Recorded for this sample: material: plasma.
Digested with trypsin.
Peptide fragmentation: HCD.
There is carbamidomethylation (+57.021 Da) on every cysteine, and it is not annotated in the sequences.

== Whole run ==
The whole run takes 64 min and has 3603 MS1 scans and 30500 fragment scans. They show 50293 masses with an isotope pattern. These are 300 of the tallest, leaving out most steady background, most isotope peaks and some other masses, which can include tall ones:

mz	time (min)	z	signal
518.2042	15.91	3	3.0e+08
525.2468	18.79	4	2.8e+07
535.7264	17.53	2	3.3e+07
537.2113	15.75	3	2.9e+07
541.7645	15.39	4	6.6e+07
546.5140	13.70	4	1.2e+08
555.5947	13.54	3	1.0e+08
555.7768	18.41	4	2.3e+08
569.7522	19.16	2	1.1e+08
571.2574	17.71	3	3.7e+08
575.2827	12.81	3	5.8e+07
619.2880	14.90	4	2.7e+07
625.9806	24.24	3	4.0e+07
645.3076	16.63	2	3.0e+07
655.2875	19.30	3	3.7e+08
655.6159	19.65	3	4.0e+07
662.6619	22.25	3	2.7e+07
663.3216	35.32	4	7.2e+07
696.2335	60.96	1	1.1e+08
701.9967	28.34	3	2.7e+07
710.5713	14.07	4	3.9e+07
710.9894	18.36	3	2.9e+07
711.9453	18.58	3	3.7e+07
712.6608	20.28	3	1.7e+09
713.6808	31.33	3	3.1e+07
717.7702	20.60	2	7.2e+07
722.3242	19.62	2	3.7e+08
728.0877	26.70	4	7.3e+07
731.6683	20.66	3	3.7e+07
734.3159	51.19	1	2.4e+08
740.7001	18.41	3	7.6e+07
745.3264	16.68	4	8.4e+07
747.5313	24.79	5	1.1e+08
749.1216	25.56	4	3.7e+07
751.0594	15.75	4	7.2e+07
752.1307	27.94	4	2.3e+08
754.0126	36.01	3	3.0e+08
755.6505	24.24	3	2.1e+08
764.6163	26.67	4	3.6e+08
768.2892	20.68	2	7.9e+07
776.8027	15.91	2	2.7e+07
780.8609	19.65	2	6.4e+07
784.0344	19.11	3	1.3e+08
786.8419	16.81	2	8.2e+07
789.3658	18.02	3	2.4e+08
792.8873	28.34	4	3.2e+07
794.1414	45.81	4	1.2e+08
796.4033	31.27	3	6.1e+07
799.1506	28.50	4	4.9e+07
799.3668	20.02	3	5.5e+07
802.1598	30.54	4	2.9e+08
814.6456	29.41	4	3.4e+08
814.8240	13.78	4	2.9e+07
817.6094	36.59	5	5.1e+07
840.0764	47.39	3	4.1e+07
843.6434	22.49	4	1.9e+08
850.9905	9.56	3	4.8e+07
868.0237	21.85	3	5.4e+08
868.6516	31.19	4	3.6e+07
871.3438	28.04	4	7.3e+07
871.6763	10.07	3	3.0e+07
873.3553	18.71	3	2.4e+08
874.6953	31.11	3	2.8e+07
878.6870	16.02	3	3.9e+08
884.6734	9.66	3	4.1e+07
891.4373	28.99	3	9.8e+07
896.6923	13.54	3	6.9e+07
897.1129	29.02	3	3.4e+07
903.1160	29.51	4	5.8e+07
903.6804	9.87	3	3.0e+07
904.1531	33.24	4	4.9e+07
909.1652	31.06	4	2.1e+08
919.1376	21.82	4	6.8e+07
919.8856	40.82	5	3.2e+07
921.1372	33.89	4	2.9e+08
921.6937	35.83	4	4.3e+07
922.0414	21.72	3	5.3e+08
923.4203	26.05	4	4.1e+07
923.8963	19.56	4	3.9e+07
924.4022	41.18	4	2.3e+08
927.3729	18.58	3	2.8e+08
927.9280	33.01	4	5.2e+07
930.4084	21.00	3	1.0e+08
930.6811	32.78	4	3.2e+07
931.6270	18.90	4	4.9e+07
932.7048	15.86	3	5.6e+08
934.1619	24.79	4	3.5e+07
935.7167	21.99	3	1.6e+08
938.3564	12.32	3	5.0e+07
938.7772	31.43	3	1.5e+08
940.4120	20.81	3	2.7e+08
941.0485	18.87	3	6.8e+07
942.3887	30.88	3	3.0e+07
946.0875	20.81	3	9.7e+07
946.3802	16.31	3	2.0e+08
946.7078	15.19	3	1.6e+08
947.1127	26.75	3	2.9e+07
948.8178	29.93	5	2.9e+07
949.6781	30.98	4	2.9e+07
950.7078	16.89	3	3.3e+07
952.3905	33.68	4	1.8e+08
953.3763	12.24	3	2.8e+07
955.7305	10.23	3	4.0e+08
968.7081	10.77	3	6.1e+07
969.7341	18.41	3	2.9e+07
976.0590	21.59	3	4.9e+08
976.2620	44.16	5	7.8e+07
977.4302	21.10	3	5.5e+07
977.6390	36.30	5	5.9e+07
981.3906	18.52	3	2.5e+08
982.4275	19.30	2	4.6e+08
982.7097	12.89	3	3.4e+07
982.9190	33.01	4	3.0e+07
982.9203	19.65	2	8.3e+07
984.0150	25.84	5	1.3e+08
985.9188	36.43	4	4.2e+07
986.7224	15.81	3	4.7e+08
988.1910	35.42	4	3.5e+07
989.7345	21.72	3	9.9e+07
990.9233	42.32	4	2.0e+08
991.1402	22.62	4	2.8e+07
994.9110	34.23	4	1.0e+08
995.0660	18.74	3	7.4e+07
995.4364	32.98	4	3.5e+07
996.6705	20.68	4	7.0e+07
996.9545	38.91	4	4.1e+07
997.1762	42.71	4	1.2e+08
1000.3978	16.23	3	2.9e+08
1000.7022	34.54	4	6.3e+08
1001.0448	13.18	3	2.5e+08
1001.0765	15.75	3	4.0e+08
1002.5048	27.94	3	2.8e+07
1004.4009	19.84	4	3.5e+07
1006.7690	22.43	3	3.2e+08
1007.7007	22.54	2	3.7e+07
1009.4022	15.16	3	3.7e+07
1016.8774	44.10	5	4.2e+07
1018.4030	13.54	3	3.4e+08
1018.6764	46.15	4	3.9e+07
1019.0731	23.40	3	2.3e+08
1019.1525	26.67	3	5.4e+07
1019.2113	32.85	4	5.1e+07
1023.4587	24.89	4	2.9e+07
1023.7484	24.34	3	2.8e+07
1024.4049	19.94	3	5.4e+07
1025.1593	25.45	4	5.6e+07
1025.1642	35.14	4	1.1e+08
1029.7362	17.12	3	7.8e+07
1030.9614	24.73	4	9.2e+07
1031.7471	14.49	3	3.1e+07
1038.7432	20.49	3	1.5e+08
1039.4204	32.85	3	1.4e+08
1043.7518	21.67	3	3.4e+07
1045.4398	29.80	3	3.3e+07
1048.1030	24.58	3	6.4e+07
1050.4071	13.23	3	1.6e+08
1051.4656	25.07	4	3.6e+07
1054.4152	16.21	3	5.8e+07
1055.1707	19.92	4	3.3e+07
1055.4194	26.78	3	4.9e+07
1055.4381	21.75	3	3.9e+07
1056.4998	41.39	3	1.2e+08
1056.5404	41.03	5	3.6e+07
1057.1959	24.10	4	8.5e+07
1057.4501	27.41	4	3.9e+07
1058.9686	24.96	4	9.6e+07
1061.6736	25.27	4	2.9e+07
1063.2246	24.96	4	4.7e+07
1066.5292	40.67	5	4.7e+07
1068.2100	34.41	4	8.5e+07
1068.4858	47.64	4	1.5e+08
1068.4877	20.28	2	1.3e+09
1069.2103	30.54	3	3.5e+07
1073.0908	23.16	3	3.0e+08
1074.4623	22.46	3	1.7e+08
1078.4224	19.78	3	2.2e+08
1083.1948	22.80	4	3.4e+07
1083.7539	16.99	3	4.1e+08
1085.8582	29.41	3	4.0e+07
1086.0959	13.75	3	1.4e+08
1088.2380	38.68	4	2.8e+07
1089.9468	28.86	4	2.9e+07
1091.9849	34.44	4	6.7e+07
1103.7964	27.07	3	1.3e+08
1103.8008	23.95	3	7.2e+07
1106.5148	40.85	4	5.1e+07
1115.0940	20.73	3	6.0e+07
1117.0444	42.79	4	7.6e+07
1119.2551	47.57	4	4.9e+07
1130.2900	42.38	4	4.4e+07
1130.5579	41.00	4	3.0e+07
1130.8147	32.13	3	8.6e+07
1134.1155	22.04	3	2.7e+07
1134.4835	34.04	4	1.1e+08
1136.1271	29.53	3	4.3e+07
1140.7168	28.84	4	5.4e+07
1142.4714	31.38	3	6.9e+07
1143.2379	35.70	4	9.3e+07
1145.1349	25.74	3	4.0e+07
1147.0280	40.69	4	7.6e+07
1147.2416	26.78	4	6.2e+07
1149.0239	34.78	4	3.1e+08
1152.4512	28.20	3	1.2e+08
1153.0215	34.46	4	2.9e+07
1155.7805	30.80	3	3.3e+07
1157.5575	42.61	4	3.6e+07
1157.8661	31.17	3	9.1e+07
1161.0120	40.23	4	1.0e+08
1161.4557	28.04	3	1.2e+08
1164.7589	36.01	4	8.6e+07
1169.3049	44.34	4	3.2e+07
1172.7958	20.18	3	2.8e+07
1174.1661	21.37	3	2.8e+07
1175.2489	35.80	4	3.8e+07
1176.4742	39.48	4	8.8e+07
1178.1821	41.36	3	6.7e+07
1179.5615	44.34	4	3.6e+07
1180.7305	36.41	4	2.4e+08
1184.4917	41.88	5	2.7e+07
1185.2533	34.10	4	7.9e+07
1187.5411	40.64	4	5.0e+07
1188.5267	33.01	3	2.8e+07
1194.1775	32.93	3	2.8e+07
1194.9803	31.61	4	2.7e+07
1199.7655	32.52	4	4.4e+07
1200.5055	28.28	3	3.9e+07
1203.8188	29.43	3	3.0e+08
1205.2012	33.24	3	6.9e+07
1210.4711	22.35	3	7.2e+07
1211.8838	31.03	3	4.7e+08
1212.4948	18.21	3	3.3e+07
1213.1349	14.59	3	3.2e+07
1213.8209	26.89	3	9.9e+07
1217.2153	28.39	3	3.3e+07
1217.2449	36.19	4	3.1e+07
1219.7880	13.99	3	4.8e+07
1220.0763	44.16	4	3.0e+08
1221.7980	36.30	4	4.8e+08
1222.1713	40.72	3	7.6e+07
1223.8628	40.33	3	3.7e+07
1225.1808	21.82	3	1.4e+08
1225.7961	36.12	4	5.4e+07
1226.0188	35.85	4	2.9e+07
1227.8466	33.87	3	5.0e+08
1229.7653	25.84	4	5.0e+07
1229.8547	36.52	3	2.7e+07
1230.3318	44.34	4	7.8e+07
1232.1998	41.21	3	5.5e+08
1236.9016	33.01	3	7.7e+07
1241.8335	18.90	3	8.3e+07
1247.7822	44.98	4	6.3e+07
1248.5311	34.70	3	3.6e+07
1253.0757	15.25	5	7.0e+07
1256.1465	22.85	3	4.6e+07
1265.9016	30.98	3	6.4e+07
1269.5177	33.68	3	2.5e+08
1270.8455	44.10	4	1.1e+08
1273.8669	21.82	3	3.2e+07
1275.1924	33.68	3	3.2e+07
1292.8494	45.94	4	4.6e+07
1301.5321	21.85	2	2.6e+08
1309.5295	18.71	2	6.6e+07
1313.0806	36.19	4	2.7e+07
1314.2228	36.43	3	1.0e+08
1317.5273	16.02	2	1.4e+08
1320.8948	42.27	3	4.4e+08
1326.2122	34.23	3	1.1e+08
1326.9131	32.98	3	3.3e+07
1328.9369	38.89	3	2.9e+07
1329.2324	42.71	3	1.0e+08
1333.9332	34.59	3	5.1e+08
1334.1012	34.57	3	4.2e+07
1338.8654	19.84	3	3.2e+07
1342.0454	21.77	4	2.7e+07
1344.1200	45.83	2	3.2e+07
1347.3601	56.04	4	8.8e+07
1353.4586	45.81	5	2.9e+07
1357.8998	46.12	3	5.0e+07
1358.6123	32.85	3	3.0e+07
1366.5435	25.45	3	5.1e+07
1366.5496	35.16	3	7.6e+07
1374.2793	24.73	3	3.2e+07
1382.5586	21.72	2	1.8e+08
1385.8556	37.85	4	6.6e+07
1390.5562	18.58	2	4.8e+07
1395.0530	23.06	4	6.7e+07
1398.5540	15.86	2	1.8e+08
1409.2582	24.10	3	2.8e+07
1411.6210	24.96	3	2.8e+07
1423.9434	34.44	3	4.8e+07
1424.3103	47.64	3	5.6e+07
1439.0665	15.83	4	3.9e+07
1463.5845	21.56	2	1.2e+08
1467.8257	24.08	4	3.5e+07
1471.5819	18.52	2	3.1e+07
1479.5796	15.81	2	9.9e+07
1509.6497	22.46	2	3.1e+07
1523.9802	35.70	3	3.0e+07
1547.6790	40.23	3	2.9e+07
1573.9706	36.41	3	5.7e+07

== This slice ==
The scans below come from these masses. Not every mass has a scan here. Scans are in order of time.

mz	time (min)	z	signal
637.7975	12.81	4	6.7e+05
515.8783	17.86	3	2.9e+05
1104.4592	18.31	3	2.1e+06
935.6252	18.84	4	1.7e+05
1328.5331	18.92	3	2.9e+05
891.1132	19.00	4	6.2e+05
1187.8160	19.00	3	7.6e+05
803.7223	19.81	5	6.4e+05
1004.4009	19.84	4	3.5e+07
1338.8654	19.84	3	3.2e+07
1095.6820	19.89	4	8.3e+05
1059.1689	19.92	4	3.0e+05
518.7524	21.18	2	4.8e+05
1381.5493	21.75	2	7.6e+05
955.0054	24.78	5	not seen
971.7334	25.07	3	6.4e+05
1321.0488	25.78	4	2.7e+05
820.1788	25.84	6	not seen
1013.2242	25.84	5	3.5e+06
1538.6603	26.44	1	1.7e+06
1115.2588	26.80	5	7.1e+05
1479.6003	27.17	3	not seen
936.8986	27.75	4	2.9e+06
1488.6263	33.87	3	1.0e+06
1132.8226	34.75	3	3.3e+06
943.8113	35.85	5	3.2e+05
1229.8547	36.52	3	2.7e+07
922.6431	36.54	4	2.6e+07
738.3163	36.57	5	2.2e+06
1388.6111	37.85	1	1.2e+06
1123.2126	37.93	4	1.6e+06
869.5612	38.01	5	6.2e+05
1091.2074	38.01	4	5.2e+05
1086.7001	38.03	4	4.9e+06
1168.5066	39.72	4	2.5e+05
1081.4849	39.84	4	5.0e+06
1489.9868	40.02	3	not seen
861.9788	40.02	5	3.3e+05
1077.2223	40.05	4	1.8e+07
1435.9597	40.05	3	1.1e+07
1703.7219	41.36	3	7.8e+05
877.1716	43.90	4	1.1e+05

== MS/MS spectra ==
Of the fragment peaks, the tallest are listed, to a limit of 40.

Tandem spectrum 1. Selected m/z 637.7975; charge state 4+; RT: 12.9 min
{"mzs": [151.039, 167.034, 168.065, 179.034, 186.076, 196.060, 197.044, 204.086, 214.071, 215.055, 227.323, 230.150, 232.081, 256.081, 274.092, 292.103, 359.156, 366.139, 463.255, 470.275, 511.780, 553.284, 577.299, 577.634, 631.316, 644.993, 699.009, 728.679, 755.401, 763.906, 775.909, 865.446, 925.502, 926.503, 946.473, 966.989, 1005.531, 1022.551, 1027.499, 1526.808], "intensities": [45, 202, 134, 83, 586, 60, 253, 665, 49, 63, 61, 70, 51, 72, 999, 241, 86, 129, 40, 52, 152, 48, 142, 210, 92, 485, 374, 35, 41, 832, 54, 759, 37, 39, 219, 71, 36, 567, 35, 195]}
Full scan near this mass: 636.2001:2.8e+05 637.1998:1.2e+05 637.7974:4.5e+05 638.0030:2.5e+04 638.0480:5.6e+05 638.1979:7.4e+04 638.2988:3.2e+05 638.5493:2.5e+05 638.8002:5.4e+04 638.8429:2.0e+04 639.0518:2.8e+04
Peptide matches: unknown

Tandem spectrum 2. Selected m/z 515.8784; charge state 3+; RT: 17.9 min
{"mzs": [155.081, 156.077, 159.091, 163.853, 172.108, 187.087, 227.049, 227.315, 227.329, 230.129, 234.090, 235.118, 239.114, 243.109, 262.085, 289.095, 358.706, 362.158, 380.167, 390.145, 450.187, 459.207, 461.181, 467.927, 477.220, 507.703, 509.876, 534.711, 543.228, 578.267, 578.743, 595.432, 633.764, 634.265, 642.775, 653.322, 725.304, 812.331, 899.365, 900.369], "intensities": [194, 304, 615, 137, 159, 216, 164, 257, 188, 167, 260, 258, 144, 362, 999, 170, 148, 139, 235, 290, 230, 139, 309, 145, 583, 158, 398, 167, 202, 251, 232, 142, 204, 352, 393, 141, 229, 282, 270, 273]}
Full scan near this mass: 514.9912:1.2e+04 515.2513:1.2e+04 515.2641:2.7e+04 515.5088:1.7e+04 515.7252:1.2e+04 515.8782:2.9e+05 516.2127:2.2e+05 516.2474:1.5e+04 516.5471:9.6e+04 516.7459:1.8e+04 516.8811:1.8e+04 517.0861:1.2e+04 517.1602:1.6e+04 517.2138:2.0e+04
Peptide matches: {"TCQAWSSM(ox)TPHSH": 0.99}
Fragment annotation:
m/z 156.077: y1
m/z 243.109: y2
m/z 380.167: y3
m/z 477.220: y4
m/z 239.114: y4 2+
m/z 578.267: y5
m/z 725.304: y6
m/z 812.331: y7
m/z 899.365: y8
m/z 450.187: y8 2+
m/z 543.228: y9 2+
m/z 578.743: y10 2+
m/z 642.775: y11 2+
m/z 262.085: b2
m/z 390.145: b3
m/z 461.181: b4
m/z 362.158: y3-H2O
m/z 459.207: y4-H2O
m/z 633.764: y11-H2O 2+
m/z 634.265: y11-NH3 2+
m/z 234.090: a2
m/z 509.876: precursor-H2O 3+
m/z 235.118: int PH
m/z 289.095: int CQ
m/z 159.091: immonium W
m/z 900.369: y8 13C

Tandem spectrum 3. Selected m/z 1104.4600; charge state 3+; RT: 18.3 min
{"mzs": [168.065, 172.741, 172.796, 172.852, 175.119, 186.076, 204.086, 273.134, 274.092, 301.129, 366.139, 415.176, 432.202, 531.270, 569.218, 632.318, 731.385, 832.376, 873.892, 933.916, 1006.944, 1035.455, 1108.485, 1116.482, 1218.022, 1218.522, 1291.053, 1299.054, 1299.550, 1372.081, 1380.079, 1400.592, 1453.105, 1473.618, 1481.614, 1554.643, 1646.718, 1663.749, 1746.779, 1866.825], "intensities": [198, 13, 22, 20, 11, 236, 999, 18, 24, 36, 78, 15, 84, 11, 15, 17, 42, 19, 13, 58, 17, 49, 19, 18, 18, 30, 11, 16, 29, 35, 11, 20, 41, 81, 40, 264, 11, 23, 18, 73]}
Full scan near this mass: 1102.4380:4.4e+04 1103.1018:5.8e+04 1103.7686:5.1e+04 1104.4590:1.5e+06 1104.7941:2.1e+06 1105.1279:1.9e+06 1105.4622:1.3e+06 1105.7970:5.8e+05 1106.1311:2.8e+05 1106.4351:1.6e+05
Peptide matches: {"HYTN(HexNAc5Hex3Fuc1)SSQDVTVPCR": 0.90}
Fragment annotation:
m/z 175.119: y1
m/z 432.202: y3
m/z 531.270: y4
m/z 632.318: y5
m/z 731.385: y6
m/z 301.129: b2
m/z 415.176: y3-NH3
m/z 273.134: a2
m/z 168.065: HexNAc-2H2O
m/z 186.076: HexNAc-H2O
m/z 204.086: HexNAc
m/z 366.139: HexHexNAc
m/z 832.376: Y0 2+
m/z 933.916: Y1 2+
m/z 1006.944: Y1+Fuc 2+
m/z 1035.455: Y2 2+
m/z 1108.485: Y2+Fuc 2+
m/z 1116.482: Y3 2+
m/z 1663.749: Y0
m/z 1866.825: Y1

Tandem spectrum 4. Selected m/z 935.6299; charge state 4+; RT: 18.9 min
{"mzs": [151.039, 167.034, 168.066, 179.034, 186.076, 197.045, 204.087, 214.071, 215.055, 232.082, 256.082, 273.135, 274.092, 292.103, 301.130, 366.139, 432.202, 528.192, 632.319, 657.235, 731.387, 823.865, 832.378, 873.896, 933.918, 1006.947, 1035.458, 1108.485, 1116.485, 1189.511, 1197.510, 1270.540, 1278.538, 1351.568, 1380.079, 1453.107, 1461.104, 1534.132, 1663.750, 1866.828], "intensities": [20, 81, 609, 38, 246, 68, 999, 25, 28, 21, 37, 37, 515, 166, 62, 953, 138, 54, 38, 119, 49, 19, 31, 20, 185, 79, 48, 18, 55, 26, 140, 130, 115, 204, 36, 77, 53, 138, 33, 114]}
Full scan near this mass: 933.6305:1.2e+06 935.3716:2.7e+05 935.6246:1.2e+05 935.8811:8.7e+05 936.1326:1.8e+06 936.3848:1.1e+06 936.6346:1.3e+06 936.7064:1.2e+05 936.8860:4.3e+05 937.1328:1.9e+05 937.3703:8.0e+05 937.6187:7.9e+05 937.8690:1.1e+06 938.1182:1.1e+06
Peptide matches: {"HYTNSSQDVTVPCR, glycosylated (about 2076 Da of glycan, composition uncertain)": 0.90}
Fragment annotation:
m/z 432.202: y3
m/z 632.319: y5
m/z 731.387: y6
m/z 301.130: b2
m/z 273.135: a2
m/z 168.066: HexNAc-2H2O
m/z 186.076: HexNAc-H2O
m/z 204.087: HexNAc
m/z 274.092: NeuAc-H2O
m/z 292.103: NeuAc
m/z 366.139: HexHexNAc
m/z 528.192: Hex2HexNAc
m/z 657.235: HexHexNAcNeuAc
m/z 832.378: Y0 2+
m/z 933.918: Y1 2+
m/z 1035.458: Y2 2+
m/z 1116.485: Y3 2+
m/z 1197.510: Y4 2+
m/z 1278.538: Y5 2+
m/z 1663.750: Y0
m/z 1866.828: Y1

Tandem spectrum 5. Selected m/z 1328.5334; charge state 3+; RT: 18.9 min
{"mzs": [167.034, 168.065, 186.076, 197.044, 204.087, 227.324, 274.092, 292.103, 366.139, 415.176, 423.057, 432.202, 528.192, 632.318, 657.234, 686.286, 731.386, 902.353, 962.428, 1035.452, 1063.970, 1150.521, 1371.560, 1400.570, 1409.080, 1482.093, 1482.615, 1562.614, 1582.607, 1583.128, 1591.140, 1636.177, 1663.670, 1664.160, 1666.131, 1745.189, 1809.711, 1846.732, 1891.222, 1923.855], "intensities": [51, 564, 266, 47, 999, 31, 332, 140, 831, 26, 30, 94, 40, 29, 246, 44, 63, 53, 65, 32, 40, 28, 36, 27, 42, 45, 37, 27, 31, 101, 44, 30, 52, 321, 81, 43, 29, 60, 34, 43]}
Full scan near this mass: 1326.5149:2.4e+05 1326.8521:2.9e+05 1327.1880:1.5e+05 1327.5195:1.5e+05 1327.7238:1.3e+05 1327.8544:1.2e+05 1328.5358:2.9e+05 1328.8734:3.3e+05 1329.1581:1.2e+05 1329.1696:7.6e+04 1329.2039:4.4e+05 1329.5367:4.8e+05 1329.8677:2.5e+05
Peptide matches: not identified

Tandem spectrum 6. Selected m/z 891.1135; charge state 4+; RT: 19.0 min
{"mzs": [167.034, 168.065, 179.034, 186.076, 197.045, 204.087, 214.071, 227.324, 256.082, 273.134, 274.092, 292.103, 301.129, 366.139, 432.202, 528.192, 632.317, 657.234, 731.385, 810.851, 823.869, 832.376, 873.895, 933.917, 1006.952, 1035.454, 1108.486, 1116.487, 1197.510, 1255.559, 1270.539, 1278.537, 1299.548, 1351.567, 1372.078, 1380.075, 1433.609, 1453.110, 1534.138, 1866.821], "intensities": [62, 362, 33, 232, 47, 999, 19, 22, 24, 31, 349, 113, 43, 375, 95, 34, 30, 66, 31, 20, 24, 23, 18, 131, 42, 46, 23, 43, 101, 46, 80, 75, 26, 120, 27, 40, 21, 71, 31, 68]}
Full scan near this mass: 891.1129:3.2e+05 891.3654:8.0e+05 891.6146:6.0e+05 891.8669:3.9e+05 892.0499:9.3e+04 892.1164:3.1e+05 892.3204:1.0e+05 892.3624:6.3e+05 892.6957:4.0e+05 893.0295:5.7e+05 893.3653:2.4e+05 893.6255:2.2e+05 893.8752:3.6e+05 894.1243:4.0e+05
Peptide matches: {"HYTN(HexNAc4Hex4Fuc1NeuAc1)SSQDVTVPCR": 0.90}
Fragment annotation:
m/z 432.202: y3
m/z 632.317: y5
m/z 731.385: y6
m/z 301.129: b2
m/z 273.134: a2
m/z 168.065: HexNAc-2H2O
m/z 186.076: HexNAc-H2O
m/z 204.087: HexNAc
m/z 274.092: NeuAc-H2O
m/z 292.103: NeuAc
m/z 366.139: HexHexNAc
m/z 528.192: Hex2HexNAc
m/z 657.234: HexHexNAcNeuAc
m/z 832.376: Y0 2+
m/z 933.917: Y1 2+
m/z 1006.952: Y1+Fuc 2+
m/z 1035.454: Y2 2+
m/z 1108.486: Y2+Fuc 2+
m/z 1116.487: Y3 2+
m/z 1197.510: Y4 2+
m/z 1278.537: Y5 2+
m/z 1866.821: Y1

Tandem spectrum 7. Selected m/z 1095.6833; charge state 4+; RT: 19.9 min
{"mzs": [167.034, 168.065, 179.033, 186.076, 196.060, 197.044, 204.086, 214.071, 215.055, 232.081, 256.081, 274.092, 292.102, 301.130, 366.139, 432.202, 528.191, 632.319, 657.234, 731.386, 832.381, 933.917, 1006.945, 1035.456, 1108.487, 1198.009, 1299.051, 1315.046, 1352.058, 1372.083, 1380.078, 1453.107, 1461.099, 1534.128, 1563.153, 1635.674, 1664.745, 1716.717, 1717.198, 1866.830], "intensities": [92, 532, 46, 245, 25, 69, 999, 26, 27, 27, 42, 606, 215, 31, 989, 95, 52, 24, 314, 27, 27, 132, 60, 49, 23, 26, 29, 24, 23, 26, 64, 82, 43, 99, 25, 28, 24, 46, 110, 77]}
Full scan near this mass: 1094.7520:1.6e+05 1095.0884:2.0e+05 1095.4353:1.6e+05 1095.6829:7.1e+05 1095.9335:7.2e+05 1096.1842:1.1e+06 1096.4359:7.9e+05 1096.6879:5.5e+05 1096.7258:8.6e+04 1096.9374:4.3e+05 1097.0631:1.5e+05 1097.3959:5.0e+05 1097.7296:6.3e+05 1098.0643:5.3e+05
Peptide matches: {"HYTN(HexNAc5Hex6Fuc1NeuAc2)SSQDVTVPCR": 0.90}
Fragment annotation:
m/z 432.202: y3
m/z 632.319: y5
m/z 731.386: y6
m/z 301.130: b2
m/z 168.065: HexNAc-2H2O
m/z 186.076: HexNAc-H2O
m/z 204.086: HexNAc
m/z 274.092: NeuAc-H2O
m/z 292.102: NeuAc
m/z 366.139: HexHexNAc
m/z 528.191: Hex2HexNAc
m/z 657.234: HexHexNAcNeuAc
m/z 832.381: Y0 2+
m/z 933.917: Y1 2+
m/z 1006.945: Y1+Fuc 2+
m/z 1035.456: Y2 2+
m/z 1108.487: Y2+Fuc 2+
m/z 1866.830: Y1

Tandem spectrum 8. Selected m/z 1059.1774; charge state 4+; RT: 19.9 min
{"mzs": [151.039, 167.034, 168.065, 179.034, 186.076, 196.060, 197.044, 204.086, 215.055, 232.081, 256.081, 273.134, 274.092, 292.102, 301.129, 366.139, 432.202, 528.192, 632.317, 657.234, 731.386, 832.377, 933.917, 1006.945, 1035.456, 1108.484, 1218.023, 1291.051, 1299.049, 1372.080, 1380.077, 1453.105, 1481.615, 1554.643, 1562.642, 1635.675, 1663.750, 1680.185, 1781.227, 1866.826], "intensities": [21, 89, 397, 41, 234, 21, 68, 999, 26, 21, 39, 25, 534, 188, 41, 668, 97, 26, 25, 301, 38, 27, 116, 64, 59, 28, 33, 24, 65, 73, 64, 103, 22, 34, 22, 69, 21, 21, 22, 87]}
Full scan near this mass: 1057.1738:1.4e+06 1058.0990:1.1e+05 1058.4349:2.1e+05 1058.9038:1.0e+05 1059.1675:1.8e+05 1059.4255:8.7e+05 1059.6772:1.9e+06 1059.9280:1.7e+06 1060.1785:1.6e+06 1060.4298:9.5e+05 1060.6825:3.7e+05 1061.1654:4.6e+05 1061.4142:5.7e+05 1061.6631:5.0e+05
Peptide matches: {"HYTNSSQDVTVPCR with an N-glycan of about 2570 Da, composition not settled": 0.90}
Fragment annotation:
m/z 432.202: y3
m/z 632.317: y5
m/z 731.386: y6
m/z 301.129: b2
m/z 273.134: a2
m/z 168.065: HexNAc-2H2O
m/z 186.076: HexNAc-H2O
m/z 204.086: HexNAc
m/z 274.092: NeuAc-H2O
m/z 292.102: NeuAc
m/z 366.139: HexHexNAc
m/z 528.192: Hex2HexNAc
m/z 657.234: HexHexNAcNeuAc
m/z 832.377: Y0 2+
m/z 933.917: Y1 2+
m/z 1035.456: Y2 2+
m/z 1663.750: Y0
m/z 1866.826: Y1

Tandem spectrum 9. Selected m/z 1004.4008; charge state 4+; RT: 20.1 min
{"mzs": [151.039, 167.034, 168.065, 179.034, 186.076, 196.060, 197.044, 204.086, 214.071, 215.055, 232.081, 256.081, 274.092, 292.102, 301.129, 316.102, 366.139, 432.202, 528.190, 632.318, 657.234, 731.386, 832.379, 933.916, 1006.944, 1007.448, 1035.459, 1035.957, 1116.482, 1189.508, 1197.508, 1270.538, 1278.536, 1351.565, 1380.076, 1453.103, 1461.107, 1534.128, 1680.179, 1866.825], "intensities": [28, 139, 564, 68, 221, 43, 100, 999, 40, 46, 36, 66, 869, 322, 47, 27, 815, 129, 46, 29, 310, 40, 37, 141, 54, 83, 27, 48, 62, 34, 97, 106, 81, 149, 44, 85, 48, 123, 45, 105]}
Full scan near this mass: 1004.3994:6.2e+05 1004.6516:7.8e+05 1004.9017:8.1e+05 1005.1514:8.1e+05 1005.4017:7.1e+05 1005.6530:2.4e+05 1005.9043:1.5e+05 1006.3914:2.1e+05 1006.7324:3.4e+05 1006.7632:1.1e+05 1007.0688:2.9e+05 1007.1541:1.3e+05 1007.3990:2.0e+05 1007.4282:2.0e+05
Peptide matches: {"HYTN(HexNAc4Hex5Fuc1NeuAc2)SSQDVTVPCR": 0.90}
Fragment annotation:
m/z 432.202: y3
m/z 632.318: y5
m/z 731.386: y6
m/z 301.129: b2
m/z 168.065: HexNAc-2H2O
m/z 186.076: HexNAc-H2O
m/z 204.086: HexNAc
m/z 274.092: NeuAc-H2O
m/z 292.102: NeuAc
m/z 366.139: HexHexNAc
m/z 528.190: Hex2HexNAc
m/z 657.234: HexHexNAcNeuAc
m/z 832.379: Y0 2+
m/z 933.916: Y1 2+
m/z 1006.944: Y1+Fuc 2+
m/z 1035.459: Y2 2+
m/z 1116.482: Y3 2+
m/z 1197.508: Y4 2+
m/z 1278.536: Y5 2+
m/z 1866.825: Y1
m/z 1007.448: Y1+Fuc 2+ 13C
m/z 1035.957: Y2 2+ 13C

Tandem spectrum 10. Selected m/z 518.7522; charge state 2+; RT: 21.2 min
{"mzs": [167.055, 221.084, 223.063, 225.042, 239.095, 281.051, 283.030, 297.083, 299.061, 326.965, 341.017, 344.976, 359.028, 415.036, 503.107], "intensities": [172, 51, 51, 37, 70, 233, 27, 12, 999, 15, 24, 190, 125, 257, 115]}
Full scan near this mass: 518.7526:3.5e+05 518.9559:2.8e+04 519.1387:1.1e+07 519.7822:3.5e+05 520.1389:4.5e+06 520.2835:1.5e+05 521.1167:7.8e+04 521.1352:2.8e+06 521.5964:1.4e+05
Peptide matches: {"EGITDAATMK": 0.50}
Fragment annotation: no ion series assigned

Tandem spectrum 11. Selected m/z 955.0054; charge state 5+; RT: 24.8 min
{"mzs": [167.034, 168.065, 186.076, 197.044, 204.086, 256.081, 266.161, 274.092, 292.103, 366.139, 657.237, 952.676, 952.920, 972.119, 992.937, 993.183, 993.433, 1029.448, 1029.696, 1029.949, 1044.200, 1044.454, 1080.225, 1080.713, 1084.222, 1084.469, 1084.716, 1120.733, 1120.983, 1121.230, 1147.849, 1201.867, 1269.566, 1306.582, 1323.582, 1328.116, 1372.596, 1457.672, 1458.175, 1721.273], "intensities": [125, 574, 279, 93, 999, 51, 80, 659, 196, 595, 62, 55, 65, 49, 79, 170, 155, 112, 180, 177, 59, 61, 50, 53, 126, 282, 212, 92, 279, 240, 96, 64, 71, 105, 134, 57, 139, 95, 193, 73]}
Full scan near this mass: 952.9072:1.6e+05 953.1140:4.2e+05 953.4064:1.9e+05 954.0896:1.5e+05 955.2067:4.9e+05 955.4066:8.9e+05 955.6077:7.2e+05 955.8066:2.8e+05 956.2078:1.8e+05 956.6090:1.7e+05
Peptide matches: no confident match

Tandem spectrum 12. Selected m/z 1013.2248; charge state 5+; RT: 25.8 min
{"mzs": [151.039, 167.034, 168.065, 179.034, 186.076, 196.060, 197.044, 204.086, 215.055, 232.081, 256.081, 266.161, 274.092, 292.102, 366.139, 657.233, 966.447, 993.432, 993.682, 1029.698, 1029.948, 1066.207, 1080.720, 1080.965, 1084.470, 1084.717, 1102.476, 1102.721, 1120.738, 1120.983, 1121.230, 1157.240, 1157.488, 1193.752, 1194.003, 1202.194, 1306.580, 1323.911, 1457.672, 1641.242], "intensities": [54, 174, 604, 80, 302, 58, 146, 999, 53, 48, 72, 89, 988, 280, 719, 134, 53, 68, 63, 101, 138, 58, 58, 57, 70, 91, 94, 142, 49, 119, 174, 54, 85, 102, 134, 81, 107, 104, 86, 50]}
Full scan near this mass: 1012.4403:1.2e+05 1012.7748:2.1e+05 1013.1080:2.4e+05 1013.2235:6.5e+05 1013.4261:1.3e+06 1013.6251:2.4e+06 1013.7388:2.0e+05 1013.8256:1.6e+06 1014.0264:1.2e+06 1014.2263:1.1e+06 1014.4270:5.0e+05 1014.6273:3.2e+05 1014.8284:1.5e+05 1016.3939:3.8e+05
Peptide matches: none found

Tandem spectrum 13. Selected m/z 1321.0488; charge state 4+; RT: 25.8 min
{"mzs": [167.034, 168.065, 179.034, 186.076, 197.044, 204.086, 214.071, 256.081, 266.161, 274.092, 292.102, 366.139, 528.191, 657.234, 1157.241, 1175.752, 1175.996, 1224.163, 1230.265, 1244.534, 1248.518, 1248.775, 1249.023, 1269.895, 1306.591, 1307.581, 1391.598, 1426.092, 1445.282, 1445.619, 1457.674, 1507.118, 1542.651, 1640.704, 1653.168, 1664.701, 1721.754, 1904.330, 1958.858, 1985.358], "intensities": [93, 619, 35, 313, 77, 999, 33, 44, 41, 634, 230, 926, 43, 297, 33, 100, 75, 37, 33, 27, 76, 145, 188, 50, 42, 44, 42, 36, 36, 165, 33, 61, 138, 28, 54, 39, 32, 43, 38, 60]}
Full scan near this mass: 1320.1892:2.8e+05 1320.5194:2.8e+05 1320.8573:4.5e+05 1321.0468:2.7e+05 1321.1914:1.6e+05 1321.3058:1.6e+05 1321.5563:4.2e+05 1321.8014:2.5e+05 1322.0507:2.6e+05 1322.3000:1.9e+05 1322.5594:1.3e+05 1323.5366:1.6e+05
Peptide matches: unidentified

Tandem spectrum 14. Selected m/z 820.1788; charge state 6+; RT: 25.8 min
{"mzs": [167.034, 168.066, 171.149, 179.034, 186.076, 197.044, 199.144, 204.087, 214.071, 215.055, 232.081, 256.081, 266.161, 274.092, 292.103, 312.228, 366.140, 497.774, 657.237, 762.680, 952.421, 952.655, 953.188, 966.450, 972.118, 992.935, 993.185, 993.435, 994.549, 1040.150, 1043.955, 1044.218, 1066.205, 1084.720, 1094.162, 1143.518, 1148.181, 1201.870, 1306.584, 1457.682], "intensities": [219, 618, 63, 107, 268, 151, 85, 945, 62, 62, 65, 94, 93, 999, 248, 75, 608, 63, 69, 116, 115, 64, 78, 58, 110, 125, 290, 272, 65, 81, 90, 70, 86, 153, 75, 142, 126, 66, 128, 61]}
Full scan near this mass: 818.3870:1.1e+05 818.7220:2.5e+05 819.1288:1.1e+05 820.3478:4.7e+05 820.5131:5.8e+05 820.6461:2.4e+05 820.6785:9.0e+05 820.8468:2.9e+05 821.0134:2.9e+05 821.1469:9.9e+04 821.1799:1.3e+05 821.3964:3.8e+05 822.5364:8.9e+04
Peptide matches: unassigned

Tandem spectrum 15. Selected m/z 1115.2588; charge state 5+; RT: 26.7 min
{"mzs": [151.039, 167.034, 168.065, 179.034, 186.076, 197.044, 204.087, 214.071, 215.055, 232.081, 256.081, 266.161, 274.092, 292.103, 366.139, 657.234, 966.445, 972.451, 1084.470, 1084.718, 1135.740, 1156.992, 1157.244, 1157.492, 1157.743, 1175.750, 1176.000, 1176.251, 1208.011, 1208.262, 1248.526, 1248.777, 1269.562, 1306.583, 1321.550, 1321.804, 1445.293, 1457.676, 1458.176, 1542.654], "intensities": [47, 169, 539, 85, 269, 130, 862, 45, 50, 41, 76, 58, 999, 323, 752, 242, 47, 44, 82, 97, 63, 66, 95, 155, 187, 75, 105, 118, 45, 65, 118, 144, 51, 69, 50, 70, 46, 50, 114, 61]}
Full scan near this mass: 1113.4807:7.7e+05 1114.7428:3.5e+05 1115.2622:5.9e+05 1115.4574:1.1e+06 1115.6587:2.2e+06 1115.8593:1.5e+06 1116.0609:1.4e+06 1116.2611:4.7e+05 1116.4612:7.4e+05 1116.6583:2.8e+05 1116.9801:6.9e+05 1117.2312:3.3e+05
Peptide matches: not identified

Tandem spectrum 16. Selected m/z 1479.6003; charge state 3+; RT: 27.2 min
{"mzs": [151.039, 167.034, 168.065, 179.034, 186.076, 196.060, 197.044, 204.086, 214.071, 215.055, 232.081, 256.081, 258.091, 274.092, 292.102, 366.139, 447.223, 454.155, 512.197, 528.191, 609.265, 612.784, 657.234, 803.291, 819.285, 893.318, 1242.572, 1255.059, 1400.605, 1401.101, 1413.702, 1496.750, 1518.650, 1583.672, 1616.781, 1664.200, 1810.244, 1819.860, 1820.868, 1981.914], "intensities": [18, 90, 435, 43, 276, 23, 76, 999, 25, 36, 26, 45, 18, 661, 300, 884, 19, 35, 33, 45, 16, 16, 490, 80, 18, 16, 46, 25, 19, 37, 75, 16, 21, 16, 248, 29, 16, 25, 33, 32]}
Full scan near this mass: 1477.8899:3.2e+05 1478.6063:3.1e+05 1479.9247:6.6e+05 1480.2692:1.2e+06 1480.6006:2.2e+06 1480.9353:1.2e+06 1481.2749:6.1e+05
Peptide matches: none found

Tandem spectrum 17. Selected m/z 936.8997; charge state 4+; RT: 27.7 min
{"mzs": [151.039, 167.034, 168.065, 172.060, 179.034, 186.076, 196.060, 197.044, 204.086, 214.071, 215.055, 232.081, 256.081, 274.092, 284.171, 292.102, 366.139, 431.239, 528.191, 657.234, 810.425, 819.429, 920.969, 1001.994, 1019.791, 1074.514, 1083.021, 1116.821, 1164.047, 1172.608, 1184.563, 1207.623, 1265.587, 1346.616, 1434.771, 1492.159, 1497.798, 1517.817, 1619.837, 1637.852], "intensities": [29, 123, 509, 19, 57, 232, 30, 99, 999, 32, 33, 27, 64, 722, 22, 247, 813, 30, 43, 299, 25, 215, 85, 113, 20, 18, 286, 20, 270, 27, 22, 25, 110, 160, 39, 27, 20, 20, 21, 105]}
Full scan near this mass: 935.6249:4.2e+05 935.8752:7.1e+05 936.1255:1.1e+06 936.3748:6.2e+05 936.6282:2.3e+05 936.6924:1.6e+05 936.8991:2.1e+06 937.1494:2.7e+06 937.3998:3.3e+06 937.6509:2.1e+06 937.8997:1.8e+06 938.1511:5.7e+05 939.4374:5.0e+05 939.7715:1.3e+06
Peptide matches: unidentified

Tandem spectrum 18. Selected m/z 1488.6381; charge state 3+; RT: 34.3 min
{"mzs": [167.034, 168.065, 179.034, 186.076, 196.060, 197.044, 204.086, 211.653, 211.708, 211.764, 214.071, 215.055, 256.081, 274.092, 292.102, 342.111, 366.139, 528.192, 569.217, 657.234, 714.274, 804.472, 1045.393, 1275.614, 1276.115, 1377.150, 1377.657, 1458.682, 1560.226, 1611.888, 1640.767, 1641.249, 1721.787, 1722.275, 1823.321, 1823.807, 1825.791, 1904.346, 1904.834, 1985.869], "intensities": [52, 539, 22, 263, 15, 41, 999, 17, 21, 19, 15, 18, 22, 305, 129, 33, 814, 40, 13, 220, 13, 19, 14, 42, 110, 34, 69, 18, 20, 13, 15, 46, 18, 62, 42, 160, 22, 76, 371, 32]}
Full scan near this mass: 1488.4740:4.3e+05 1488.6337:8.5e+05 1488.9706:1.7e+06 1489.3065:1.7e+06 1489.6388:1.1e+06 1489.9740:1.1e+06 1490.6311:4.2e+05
Peptide matches: not identified

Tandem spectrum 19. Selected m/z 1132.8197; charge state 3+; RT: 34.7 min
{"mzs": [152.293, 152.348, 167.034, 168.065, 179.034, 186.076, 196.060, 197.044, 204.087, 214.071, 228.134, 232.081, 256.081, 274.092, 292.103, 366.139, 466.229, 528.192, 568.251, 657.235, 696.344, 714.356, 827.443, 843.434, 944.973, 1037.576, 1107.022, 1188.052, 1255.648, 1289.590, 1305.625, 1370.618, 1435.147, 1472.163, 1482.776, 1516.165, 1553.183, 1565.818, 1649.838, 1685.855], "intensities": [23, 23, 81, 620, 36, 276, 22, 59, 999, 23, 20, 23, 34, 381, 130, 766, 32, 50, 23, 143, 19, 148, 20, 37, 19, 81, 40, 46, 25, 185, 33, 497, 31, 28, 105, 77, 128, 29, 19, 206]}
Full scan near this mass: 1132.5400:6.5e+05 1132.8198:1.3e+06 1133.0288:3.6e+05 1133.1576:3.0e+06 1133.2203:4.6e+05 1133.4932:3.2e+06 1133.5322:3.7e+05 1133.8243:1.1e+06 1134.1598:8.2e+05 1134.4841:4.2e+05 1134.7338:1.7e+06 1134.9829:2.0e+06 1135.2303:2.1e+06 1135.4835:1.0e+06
Peptide matches: {"N(HexNAc4Hex5NeuAc1)LSMPLLPADFHK": 0.90}
Fragment annotation:
m/z 714.356: y6
m/z 827.443: y7
m/z 1037.576: y9
m/z 1255.648: y11
m/z 228.134: b2
m/z 696.344: y6-H2O
m/z 168.065: HexNAc-2H2O
m/z 186.076: HexNAc-H2O
m/z 204.087: HexNAc
m/z 274.092: NeuAc-H2O
m/z 292.103: NeuAc
m/z 366.139: HexHexNAc
m/z 528.192: Hex2HexNAc
m/z 657.235: HexHexNAcNeuAc
m/z 843.434: Y1 2+
m/z 944.973: Y2 2+
m/z 1107.022: Y4 2+
m/z 1188.052: Y5 2+
m/z 1482.776: Y0
m/z 1685.855: Y1
m/z 568.251: int PADFH

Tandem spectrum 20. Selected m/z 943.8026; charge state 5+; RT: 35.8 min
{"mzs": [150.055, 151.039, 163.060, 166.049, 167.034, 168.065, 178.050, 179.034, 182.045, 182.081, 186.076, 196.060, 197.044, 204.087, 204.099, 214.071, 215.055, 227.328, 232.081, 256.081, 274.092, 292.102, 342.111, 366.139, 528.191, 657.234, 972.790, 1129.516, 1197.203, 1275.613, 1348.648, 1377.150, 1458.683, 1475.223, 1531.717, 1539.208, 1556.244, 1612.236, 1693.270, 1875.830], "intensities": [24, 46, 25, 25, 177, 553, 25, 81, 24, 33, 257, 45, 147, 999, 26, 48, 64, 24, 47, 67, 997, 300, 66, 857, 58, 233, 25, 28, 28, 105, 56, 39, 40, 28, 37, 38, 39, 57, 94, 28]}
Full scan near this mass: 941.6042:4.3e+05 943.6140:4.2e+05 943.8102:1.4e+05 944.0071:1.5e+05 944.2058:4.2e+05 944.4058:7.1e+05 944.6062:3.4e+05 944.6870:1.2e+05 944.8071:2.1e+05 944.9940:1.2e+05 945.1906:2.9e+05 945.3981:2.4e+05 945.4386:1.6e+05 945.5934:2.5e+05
Peptide matches: unknown

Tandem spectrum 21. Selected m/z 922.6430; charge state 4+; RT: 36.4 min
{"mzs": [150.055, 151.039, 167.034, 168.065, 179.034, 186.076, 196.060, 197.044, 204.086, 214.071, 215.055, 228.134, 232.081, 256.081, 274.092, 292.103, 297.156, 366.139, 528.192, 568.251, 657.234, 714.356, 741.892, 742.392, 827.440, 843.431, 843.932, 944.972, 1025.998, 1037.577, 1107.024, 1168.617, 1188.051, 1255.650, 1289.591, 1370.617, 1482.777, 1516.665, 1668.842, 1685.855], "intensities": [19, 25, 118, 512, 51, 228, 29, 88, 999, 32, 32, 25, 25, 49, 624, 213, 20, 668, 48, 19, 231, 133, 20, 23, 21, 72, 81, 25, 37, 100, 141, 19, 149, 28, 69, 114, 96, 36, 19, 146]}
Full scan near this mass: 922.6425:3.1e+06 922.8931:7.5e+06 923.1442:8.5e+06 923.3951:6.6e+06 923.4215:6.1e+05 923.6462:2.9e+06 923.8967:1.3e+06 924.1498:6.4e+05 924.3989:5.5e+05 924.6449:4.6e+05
Peptide matches: {"N(HexNAc4Hex5NeuAc2)LSMPLLPADFHK": 0.90}
Fragment annotation:
m/z 714.356: y6
m/z 827.440: y7
m/z 1037.577: y9
m/z 1168.617: y10
m/z 1255.650: y11
m/z 228.134: b2
m/z 297.156: b3-H2O
m/z 168.065: HexNAc-2H2O
m/z 186.076: HexNAc-H2O
m/z 204.086: HexNAc
m/z 274.092: NeuAc-H2O
m/z 292.103: NeuAc
m/z 366.139: HexHexNAc
m/z 528.192: Hex2HexNAc
m/z 657.234: HexHexNAcNeuAc
m/z 741.892: Y0 2+
m/z 843.431: Y1 2+
m/z 944.972: Y2 2+
m/z 1025.998: Y3 2+
m/z 1107.024: Y4 2+
m/z 1188.051: Y5 2+
m/z 1482.777: Y0
m/z 1685.855: Y1
m/z 568.251: int PADFH
m/z 742.392: Y0 2+ 13C
m/z 843.932: Y1 2+ 13C

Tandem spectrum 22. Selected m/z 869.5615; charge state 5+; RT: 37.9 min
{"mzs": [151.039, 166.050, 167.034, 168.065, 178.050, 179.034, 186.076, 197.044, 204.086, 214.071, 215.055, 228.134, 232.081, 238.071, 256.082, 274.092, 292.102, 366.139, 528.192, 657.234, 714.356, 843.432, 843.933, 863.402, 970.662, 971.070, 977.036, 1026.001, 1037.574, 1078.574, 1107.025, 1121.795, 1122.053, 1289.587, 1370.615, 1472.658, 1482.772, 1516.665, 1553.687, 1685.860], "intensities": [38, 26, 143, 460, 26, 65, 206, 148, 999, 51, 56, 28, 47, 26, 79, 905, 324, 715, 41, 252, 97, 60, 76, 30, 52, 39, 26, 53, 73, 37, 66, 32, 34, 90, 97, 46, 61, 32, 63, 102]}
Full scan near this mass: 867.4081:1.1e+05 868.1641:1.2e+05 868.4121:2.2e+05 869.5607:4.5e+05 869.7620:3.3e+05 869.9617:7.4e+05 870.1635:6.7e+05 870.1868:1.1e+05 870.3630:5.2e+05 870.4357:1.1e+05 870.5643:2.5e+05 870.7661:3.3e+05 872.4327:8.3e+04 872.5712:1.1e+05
Peptide matches: {"N(HexNAc5Hex6NeuAc3)LSMPLLPADFHK": 0.90}
Fragment annotation:
m/z 714.356: y6
m/z 1037.574: y9
m/z 228.134: b2
m/z 168.065: HexNAc-2H2O
m/z 186.076: HexNAc-H2O
m/z 204.086: HexNAc
m/z 274.092: NeuAc-H2O
m/z 292.102: NeuAc
m/z 366.139: HexHexNAc
m/z 528.192: Hex2HexNAc
m/z 657.234: HexHexNAcNeuAc
m/z 843.432: Y1 2+
m/z 1026.001: Y3 2+
m/z 1107.025: Y4 2+
m/z 1482.772: Y0
m/z 1685.860: Y1
m/z 843.933: Y1 2+ 13C

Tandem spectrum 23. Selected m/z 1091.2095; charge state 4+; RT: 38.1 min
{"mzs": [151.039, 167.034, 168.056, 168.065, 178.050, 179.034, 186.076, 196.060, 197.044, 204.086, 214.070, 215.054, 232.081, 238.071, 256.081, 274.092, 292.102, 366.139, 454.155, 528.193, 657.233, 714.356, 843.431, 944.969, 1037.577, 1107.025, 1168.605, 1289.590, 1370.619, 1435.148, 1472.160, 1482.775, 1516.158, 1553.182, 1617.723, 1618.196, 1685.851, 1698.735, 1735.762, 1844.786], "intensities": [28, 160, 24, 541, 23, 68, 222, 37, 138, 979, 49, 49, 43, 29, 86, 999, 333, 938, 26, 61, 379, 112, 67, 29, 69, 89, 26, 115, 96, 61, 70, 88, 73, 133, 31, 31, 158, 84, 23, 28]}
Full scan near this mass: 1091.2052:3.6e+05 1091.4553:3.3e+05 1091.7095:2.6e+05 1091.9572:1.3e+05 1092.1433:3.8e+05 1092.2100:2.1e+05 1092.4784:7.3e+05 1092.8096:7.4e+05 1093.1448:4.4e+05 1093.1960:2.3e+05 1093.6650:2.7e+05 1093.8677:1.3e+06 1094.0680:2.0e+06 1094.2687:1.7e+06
Peptide matches: {"NLSMPLLPADFHK, glycosylated (about 2879 Da of glycan, composition uncertain)": 0.90}
Fragment annotation:
m/z 714.356: y6
m/z 1037.577: y9
m/z 1168.605: y10
m/z 168.065: HexNAc-2H2O
m/z 186.076: HexNAc-H2O
m/z 204.086: HexNAc
m/z 274.092: NeuAc-H2O
m/z 292.102: NeuAc
m/z 366.139: HexHexNAc
m/z 528.193: Hex2HexNAc
m/z 657.233: HexHexNAcNeuAc
m/z 843.431: Y1 2+
m/z 944.969: Y2 2+
m/z 1107.025: Y4 2+
m/z 1482.775: Y0
m/z 1685.851: Y1

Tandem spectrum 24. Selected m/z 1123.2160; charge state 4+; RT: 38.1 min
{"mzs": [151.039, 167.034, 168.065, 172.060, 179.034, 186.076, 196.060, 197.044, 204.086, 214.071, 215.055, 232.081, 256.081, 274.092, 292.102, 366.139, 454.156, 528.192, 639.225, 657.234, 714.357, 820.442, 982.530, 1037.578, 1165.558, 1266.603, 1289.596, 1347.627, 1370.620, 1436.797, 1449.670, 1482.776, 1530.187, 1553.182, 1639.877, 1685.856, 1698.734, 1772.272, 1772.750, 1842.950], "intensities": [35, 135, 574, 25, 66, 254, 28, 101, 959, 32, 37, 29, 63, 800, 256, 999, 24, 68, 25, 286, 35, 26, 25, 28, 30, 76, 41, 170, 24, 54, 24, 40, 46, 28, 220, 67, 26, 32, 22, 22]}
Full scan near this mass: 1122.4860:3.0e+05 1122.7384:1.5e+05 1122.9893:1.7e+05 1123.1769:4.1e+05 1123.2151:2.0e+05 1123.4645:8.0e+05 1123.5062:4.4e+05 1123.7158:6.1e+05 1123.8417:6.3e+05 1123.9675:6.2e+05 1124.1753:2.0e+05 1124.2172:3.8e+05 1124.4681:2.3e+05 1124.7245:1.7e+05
Peptide matches: no reliable match

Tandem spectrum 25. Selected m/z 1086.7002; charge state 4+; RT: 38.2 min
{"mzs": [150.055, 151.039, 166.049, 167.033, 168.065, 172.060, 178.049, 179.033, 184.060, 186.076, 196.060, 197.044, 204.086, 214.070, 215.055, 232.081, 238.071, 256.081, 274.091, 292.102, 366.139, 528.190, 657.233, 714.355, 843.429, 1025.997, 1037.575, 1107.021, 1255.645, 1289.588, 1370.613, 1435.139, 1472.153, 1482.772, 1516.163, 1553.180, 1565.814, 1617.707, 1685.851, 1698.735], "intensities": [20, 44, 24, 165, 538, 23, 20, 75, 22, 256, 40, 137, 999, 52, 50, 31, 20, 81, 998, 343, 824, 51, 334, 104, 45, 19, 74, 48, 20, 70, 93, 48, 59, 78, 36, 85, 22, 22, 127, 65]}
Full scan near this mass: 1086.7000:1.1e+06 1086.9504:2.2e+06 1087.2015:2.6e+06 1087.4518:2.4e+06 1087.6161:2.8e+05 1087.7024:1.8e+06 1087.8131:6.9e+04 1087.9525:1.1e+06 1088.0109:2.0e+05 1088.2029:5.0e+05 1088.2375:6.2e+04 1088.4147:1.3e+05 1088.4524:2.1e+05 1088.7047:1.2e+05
Peptide matches: {"N(HexNAc5Hex6NeuAc3)LSMPLLPADFHK": 0.90}
Fragment annotation:
m/z 714.355: y6
m/z 1037.575: y9
m/z 1255.645: y11
m/z 168.065: HexNAc-2H2O
m/z 186.076: HexNAc-H2O
m/z 204.086: HexNAc
m/z 274.091: NeuAc-H2O
m/z 292.102: NeuAc
m/z 366.139: HexHexNAc
m/z 528.190: Hex2HexNAc
m/z 657.233: HexHexNAcNeuAc
m/z 843.429: Y1 2+
m/z 1025.997: Y3 2+
m/z 1107.021: Y4 2+
m/z 1482.772: Y0
m/z 1685.851: Y1

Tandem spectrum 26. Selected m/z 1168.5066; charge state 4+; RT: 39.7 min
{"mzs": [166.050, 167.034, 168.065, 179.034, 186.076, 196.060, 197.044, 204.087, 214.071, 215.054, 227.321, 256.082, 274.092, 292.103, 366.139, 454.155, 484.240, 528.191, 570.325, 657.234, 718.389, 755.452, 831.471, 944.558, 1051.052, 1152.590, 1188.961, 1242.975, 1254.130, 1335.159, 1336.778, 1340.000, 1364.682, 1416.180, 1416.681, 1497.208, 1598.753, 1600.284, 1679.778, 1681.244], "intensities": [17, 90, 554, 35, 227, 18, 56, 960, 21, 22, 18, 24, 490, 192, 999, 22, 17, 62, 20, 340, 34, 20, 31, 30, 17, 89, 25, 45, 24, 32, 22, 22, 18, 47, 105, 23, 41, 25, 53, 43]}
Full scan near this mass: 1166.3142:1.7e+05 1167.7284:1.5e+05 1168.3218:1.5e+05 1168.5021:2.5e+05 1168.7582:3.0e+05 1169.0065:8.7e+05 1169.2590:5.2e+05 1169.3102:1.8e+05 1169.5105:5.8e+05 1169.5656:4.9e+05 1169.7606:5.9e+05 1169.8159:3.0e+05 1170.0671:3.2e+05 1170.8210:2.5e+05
Peptide matches: no confident match

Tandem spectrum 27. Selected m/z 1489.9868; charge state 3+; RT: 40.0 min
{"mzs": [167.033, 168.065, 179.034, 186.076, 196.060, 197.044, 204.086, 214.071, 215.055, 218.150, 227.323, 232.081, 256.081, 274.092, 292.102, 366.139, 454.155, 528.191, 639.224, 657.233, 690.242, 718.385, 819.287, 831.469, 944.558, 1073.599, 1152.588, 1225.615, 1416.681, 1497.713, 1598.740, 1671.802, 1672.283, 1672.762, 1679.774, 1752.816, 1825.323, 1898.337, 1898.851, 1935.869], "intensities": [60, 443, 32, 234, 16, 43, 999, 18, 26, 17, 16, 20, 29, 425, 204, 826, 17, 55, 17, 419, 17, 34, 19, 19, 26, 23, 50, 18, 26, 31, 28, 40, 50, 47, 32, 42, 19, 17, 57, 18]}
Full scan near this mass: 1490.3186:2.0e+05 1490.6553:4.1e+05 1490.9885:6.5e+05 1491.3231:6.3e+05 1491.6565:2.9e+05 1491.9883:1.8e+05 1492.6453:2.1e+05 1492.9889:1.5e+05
Peptide matches: no confident match

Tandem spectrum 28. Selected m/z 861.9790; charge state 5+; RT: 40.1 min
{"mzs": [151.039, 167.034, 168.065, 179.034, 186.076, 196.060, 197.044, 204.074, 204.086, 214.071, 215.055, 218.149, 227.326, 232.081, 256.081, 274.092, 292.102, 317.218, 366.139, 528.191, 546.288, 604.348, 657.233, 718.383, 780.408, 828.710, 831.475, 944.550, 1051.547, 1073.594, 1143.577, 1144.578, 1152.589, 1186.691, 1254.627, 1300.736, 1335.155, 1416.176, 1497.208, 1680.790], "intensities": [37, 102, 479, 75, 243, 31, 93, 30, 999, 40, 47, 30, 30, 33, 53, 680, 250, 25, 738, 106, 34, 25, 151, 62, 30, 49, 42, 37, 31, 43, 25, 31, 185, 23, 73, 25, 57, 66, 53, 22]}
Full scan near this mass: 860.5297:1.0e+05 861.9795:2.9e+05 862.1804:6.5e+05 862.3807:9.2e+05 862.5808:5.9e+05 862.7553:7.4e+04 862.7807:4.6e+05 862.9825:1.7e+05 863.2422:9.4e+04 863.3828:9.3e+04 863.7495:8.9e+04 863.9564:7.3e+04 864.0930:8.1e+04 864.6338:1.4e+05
Peptide matches: {"VLSN(HexNAc4Hex5NeuAc2)NSDANLELINTWVAK": 0.90}
Fragment annotation:
m/z 218.149: y2
m/z 317.218: y3
m/z 604.348: y5
m/z 718.383: y6
m/z 831.475: y7
m/z 944.550: y8
m/z 1073.594: y9
m/z 1186.691: y10
m/z 1300.736: y11
m/z 168.065: HexNAc-2H2O
m/z 186.076: HexNAc-H2O
m/z 204.086: HexNAc
m/z 274.092: NeuAc-H2O
m/z 292.102: NeuAc
m/z 366.139: HexHexNAc
m/z 528.191: Hex2HexNAc
m/z 657.233: HexHexNAcNeuAc
m/z 1152.589: Y1 2+
m/z 1335.155: Y3 2+
m/z 1416.176: Y4 2+
m/z 1497.208: Y5 2+

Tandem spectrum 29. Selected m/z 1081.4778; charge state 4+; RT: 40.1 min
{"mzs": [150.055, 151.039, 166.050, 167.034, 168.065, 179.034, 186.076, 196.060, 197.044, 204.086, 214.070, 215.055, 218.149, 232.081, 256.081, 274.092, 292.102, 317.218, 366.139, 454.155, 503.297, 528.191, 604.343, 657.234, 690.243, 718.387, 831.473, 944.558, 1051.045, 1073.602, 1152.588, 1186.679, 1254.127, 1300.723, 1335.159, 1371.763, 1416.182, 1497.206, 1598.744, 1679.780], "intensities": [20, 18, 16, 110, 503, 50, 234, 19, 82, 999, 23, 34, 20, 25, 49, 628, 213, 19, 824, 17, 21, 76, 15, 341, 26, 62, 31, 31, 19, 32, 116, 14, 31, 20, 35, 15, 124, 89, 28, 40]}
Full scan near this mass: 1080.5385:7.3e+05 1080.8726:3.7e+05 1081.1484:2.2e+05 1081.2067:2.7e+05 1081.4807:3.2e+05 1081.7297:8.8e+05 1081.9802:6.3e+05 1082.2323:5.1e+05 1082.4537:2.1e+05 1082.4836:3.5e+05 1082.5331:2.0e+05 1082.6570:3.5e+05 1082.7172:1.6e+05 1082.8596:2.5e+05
Peptide matches: {"VLSNNSDANLELINTWVAK carrying about 2222 Da of N-glycan of unsettled composition": 0.90}
Fragment annotation:
m/z 218.149: y2
m/z 317.218: y3
m/z 503.297: y4
m/z 604.343: y5
m/z 718.387: y6
m/z 831.473: y7
m/z 944.558: y8
m/z 1073.602: y9
m/z 1186.679: y10
m/z 1300.723: y11
m/z 1371.763: y12
m/z 168.065: HexNAc-2H2O
m/z 186.076: HexNAc-H2O
m/z 204.086: HexNAc
m/z 274.092: NeuAc-H2O
m/z 292.102: NeuAc
m/z 366.139: HexHexNAc
m/z 528.191: Hex2HexNAc
m/z 657.234: HexHexNAcNeuAc
m/z 1051.045: Y0 2+
m/z 1152.588: Y1 2+
m/z 1254.127: Y2 2+
m/z 1335.159: Y3 2+
m/z 1416.182: Y4 2+
m/z 1497.206: Y5 2+

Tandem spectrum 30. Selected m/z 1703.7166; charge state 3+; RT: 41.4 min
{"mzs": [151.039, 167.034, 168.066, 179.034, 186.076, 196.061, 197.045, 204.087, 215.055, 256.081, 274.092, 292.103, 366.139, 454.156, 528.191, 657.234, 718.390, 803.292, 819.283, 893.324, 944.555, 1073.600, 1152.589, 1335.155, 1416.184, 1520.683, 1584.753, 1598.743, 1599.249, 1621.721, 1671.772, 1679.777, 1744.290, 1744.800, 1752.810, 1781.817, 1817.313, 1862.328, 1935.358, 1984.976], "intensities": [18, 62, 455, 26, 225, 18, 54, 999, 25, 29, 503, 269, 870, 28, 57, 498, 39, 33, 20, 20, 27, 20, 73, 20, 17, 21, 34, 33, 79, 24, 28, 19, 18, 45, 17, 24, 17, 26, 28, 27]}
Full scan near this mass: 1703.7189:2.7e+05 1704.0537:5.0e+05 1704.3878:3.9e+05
Peptide matches: unknown

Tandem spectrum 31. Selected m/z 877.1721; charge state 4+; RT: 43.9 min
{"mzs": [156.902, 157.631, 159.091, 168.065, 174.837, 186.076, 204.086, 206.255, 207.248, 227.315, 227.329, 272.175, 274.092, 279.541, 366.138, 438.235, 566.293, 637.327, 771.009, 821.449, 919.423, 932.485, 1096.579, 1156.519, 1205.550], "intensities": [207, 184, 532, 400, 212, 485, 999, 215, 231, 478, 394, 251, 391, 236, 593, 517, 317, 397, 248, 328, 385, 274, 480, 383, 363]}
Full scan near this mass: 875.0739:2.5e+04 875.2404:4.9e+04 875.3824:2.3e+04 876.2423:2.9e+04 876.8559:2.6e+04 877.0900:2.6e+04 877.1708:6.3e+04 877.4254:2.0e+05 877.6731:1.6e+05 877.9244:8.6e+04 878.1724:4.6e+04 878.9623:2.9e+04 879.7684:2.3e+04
Peptide matches: {"WLNEQRYYGGGYGSTQATFMVFQALAQYQK": 0.60}
Fragment annotation:
m/z 438.235: y3
m/z 566.293: y4
m/z 637.327: y5
m/z 821.449: y7
m/z 1096.579: y9
m/z 1205.550: b21 2+
m/z 932.485: y8-NH3
m/z 272.175: a2
m/z 159.091: immonium W

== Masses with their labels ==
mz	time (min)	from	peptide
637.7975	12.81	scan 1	unknown
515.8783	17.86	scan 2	TCQAWSSM(ox)TPHSH
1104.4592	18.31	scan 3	HYTN(HexNAc5Hex3Fuc1)SSQDVTVPCR
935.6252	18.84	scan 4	HYTNSSQDVTVPCR with an N-glycan of about 2076 Da, composition not settled
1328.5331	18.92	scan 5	unknown
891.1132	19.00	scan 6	HYTN(HexNAc4Hex4Fuc1NeuAc1)SSQDVTVPCR
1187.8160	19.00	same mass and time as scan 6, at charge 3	HYTN(HexNAc4Hex4Fuc1NeuAc1)SSQDVTVPCR
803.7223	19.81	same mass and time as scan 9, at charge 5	HYTN(HexNAc4Hex5Fuc1NeuAc2)SSQDVTVPCR
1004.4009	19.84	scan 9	HYTN(HexNAc4Hex5Fuc1NeuAc2)SSQDVTVPCR
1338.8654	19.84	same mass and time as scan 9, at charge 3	HYTN(HexNAc4Hex5Fuc1NeuAc2)SSQDVTVPCR
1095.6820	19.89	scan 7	HYTN(HexNAc5Hex6Fuc1NeuAc2)SSQDVTVPCR
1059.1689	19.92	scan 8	HYTNSSQDVTVPCR, glycosylated (about 2570 Da of glycan, composition uncertain)
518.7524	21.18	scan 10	EGITDAATMK (only a guess)
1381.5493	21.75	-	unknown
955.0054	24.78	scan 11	unknown
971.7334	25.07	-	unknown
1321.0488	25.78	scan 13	unknown
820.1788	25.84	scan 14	unknown
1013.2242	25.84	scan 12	unknown
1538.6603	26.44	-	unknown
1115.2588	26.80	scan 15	unknown
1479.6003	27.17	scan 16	unknown
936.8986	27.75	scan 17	unknown
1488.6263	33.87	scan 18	unknown
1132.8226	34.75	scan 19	N(HexNAc4Hex5NeuAc1)LSMPLLPADFHK
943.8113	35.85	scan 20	unknown
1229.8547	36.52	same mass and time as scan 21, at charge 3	N(HexNAc4Hex5NeuAc2)LSMPLLPADFHK
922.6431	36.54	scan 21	N(HexNAc4Hex5NeuAc2)LSMPLLPADFHK
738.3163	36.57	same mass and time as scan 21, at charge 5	N(HexNAc4Hex5NeuAc2)LSMPLLPADFHK
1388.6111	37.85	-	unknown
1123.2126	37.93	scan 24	unknown
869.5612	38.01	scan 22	N(HexNAc5Hex6NeuAc3)LSMPLLPADFHK
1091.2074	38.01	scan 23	NLSMPLLPADFHK carrying about 2879 Da of N-glycan of unsettled composition
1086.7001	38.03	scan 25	N(HexNAc5Hex6NeuAc3)LSMPLLPADFHK
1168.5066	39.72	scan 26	unknown
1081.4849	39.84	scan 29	VLSNNSDANLELINTWVAK, glycosylated (about 2222 Da of glycan, composition uncertain)
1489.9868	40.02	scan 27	unknown
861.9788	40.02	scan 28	VLSN(HexNAc4Hex5NeuAc2)NSDANLELINTWVAK
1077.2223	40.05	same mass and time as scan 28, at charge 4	VLSN(HexNAc4Hex5NeuAc2)NSDANLELINTWVAK
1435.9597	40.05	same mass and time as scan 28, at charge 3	VLSN(HexNAc4Hex5NeuAc2)NSDANLELINTWVAK
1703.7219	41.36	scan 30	unknown
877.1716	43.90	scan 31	WLNEQRYYGGGYGSTQATFMVFQALAQYQK (uncertain)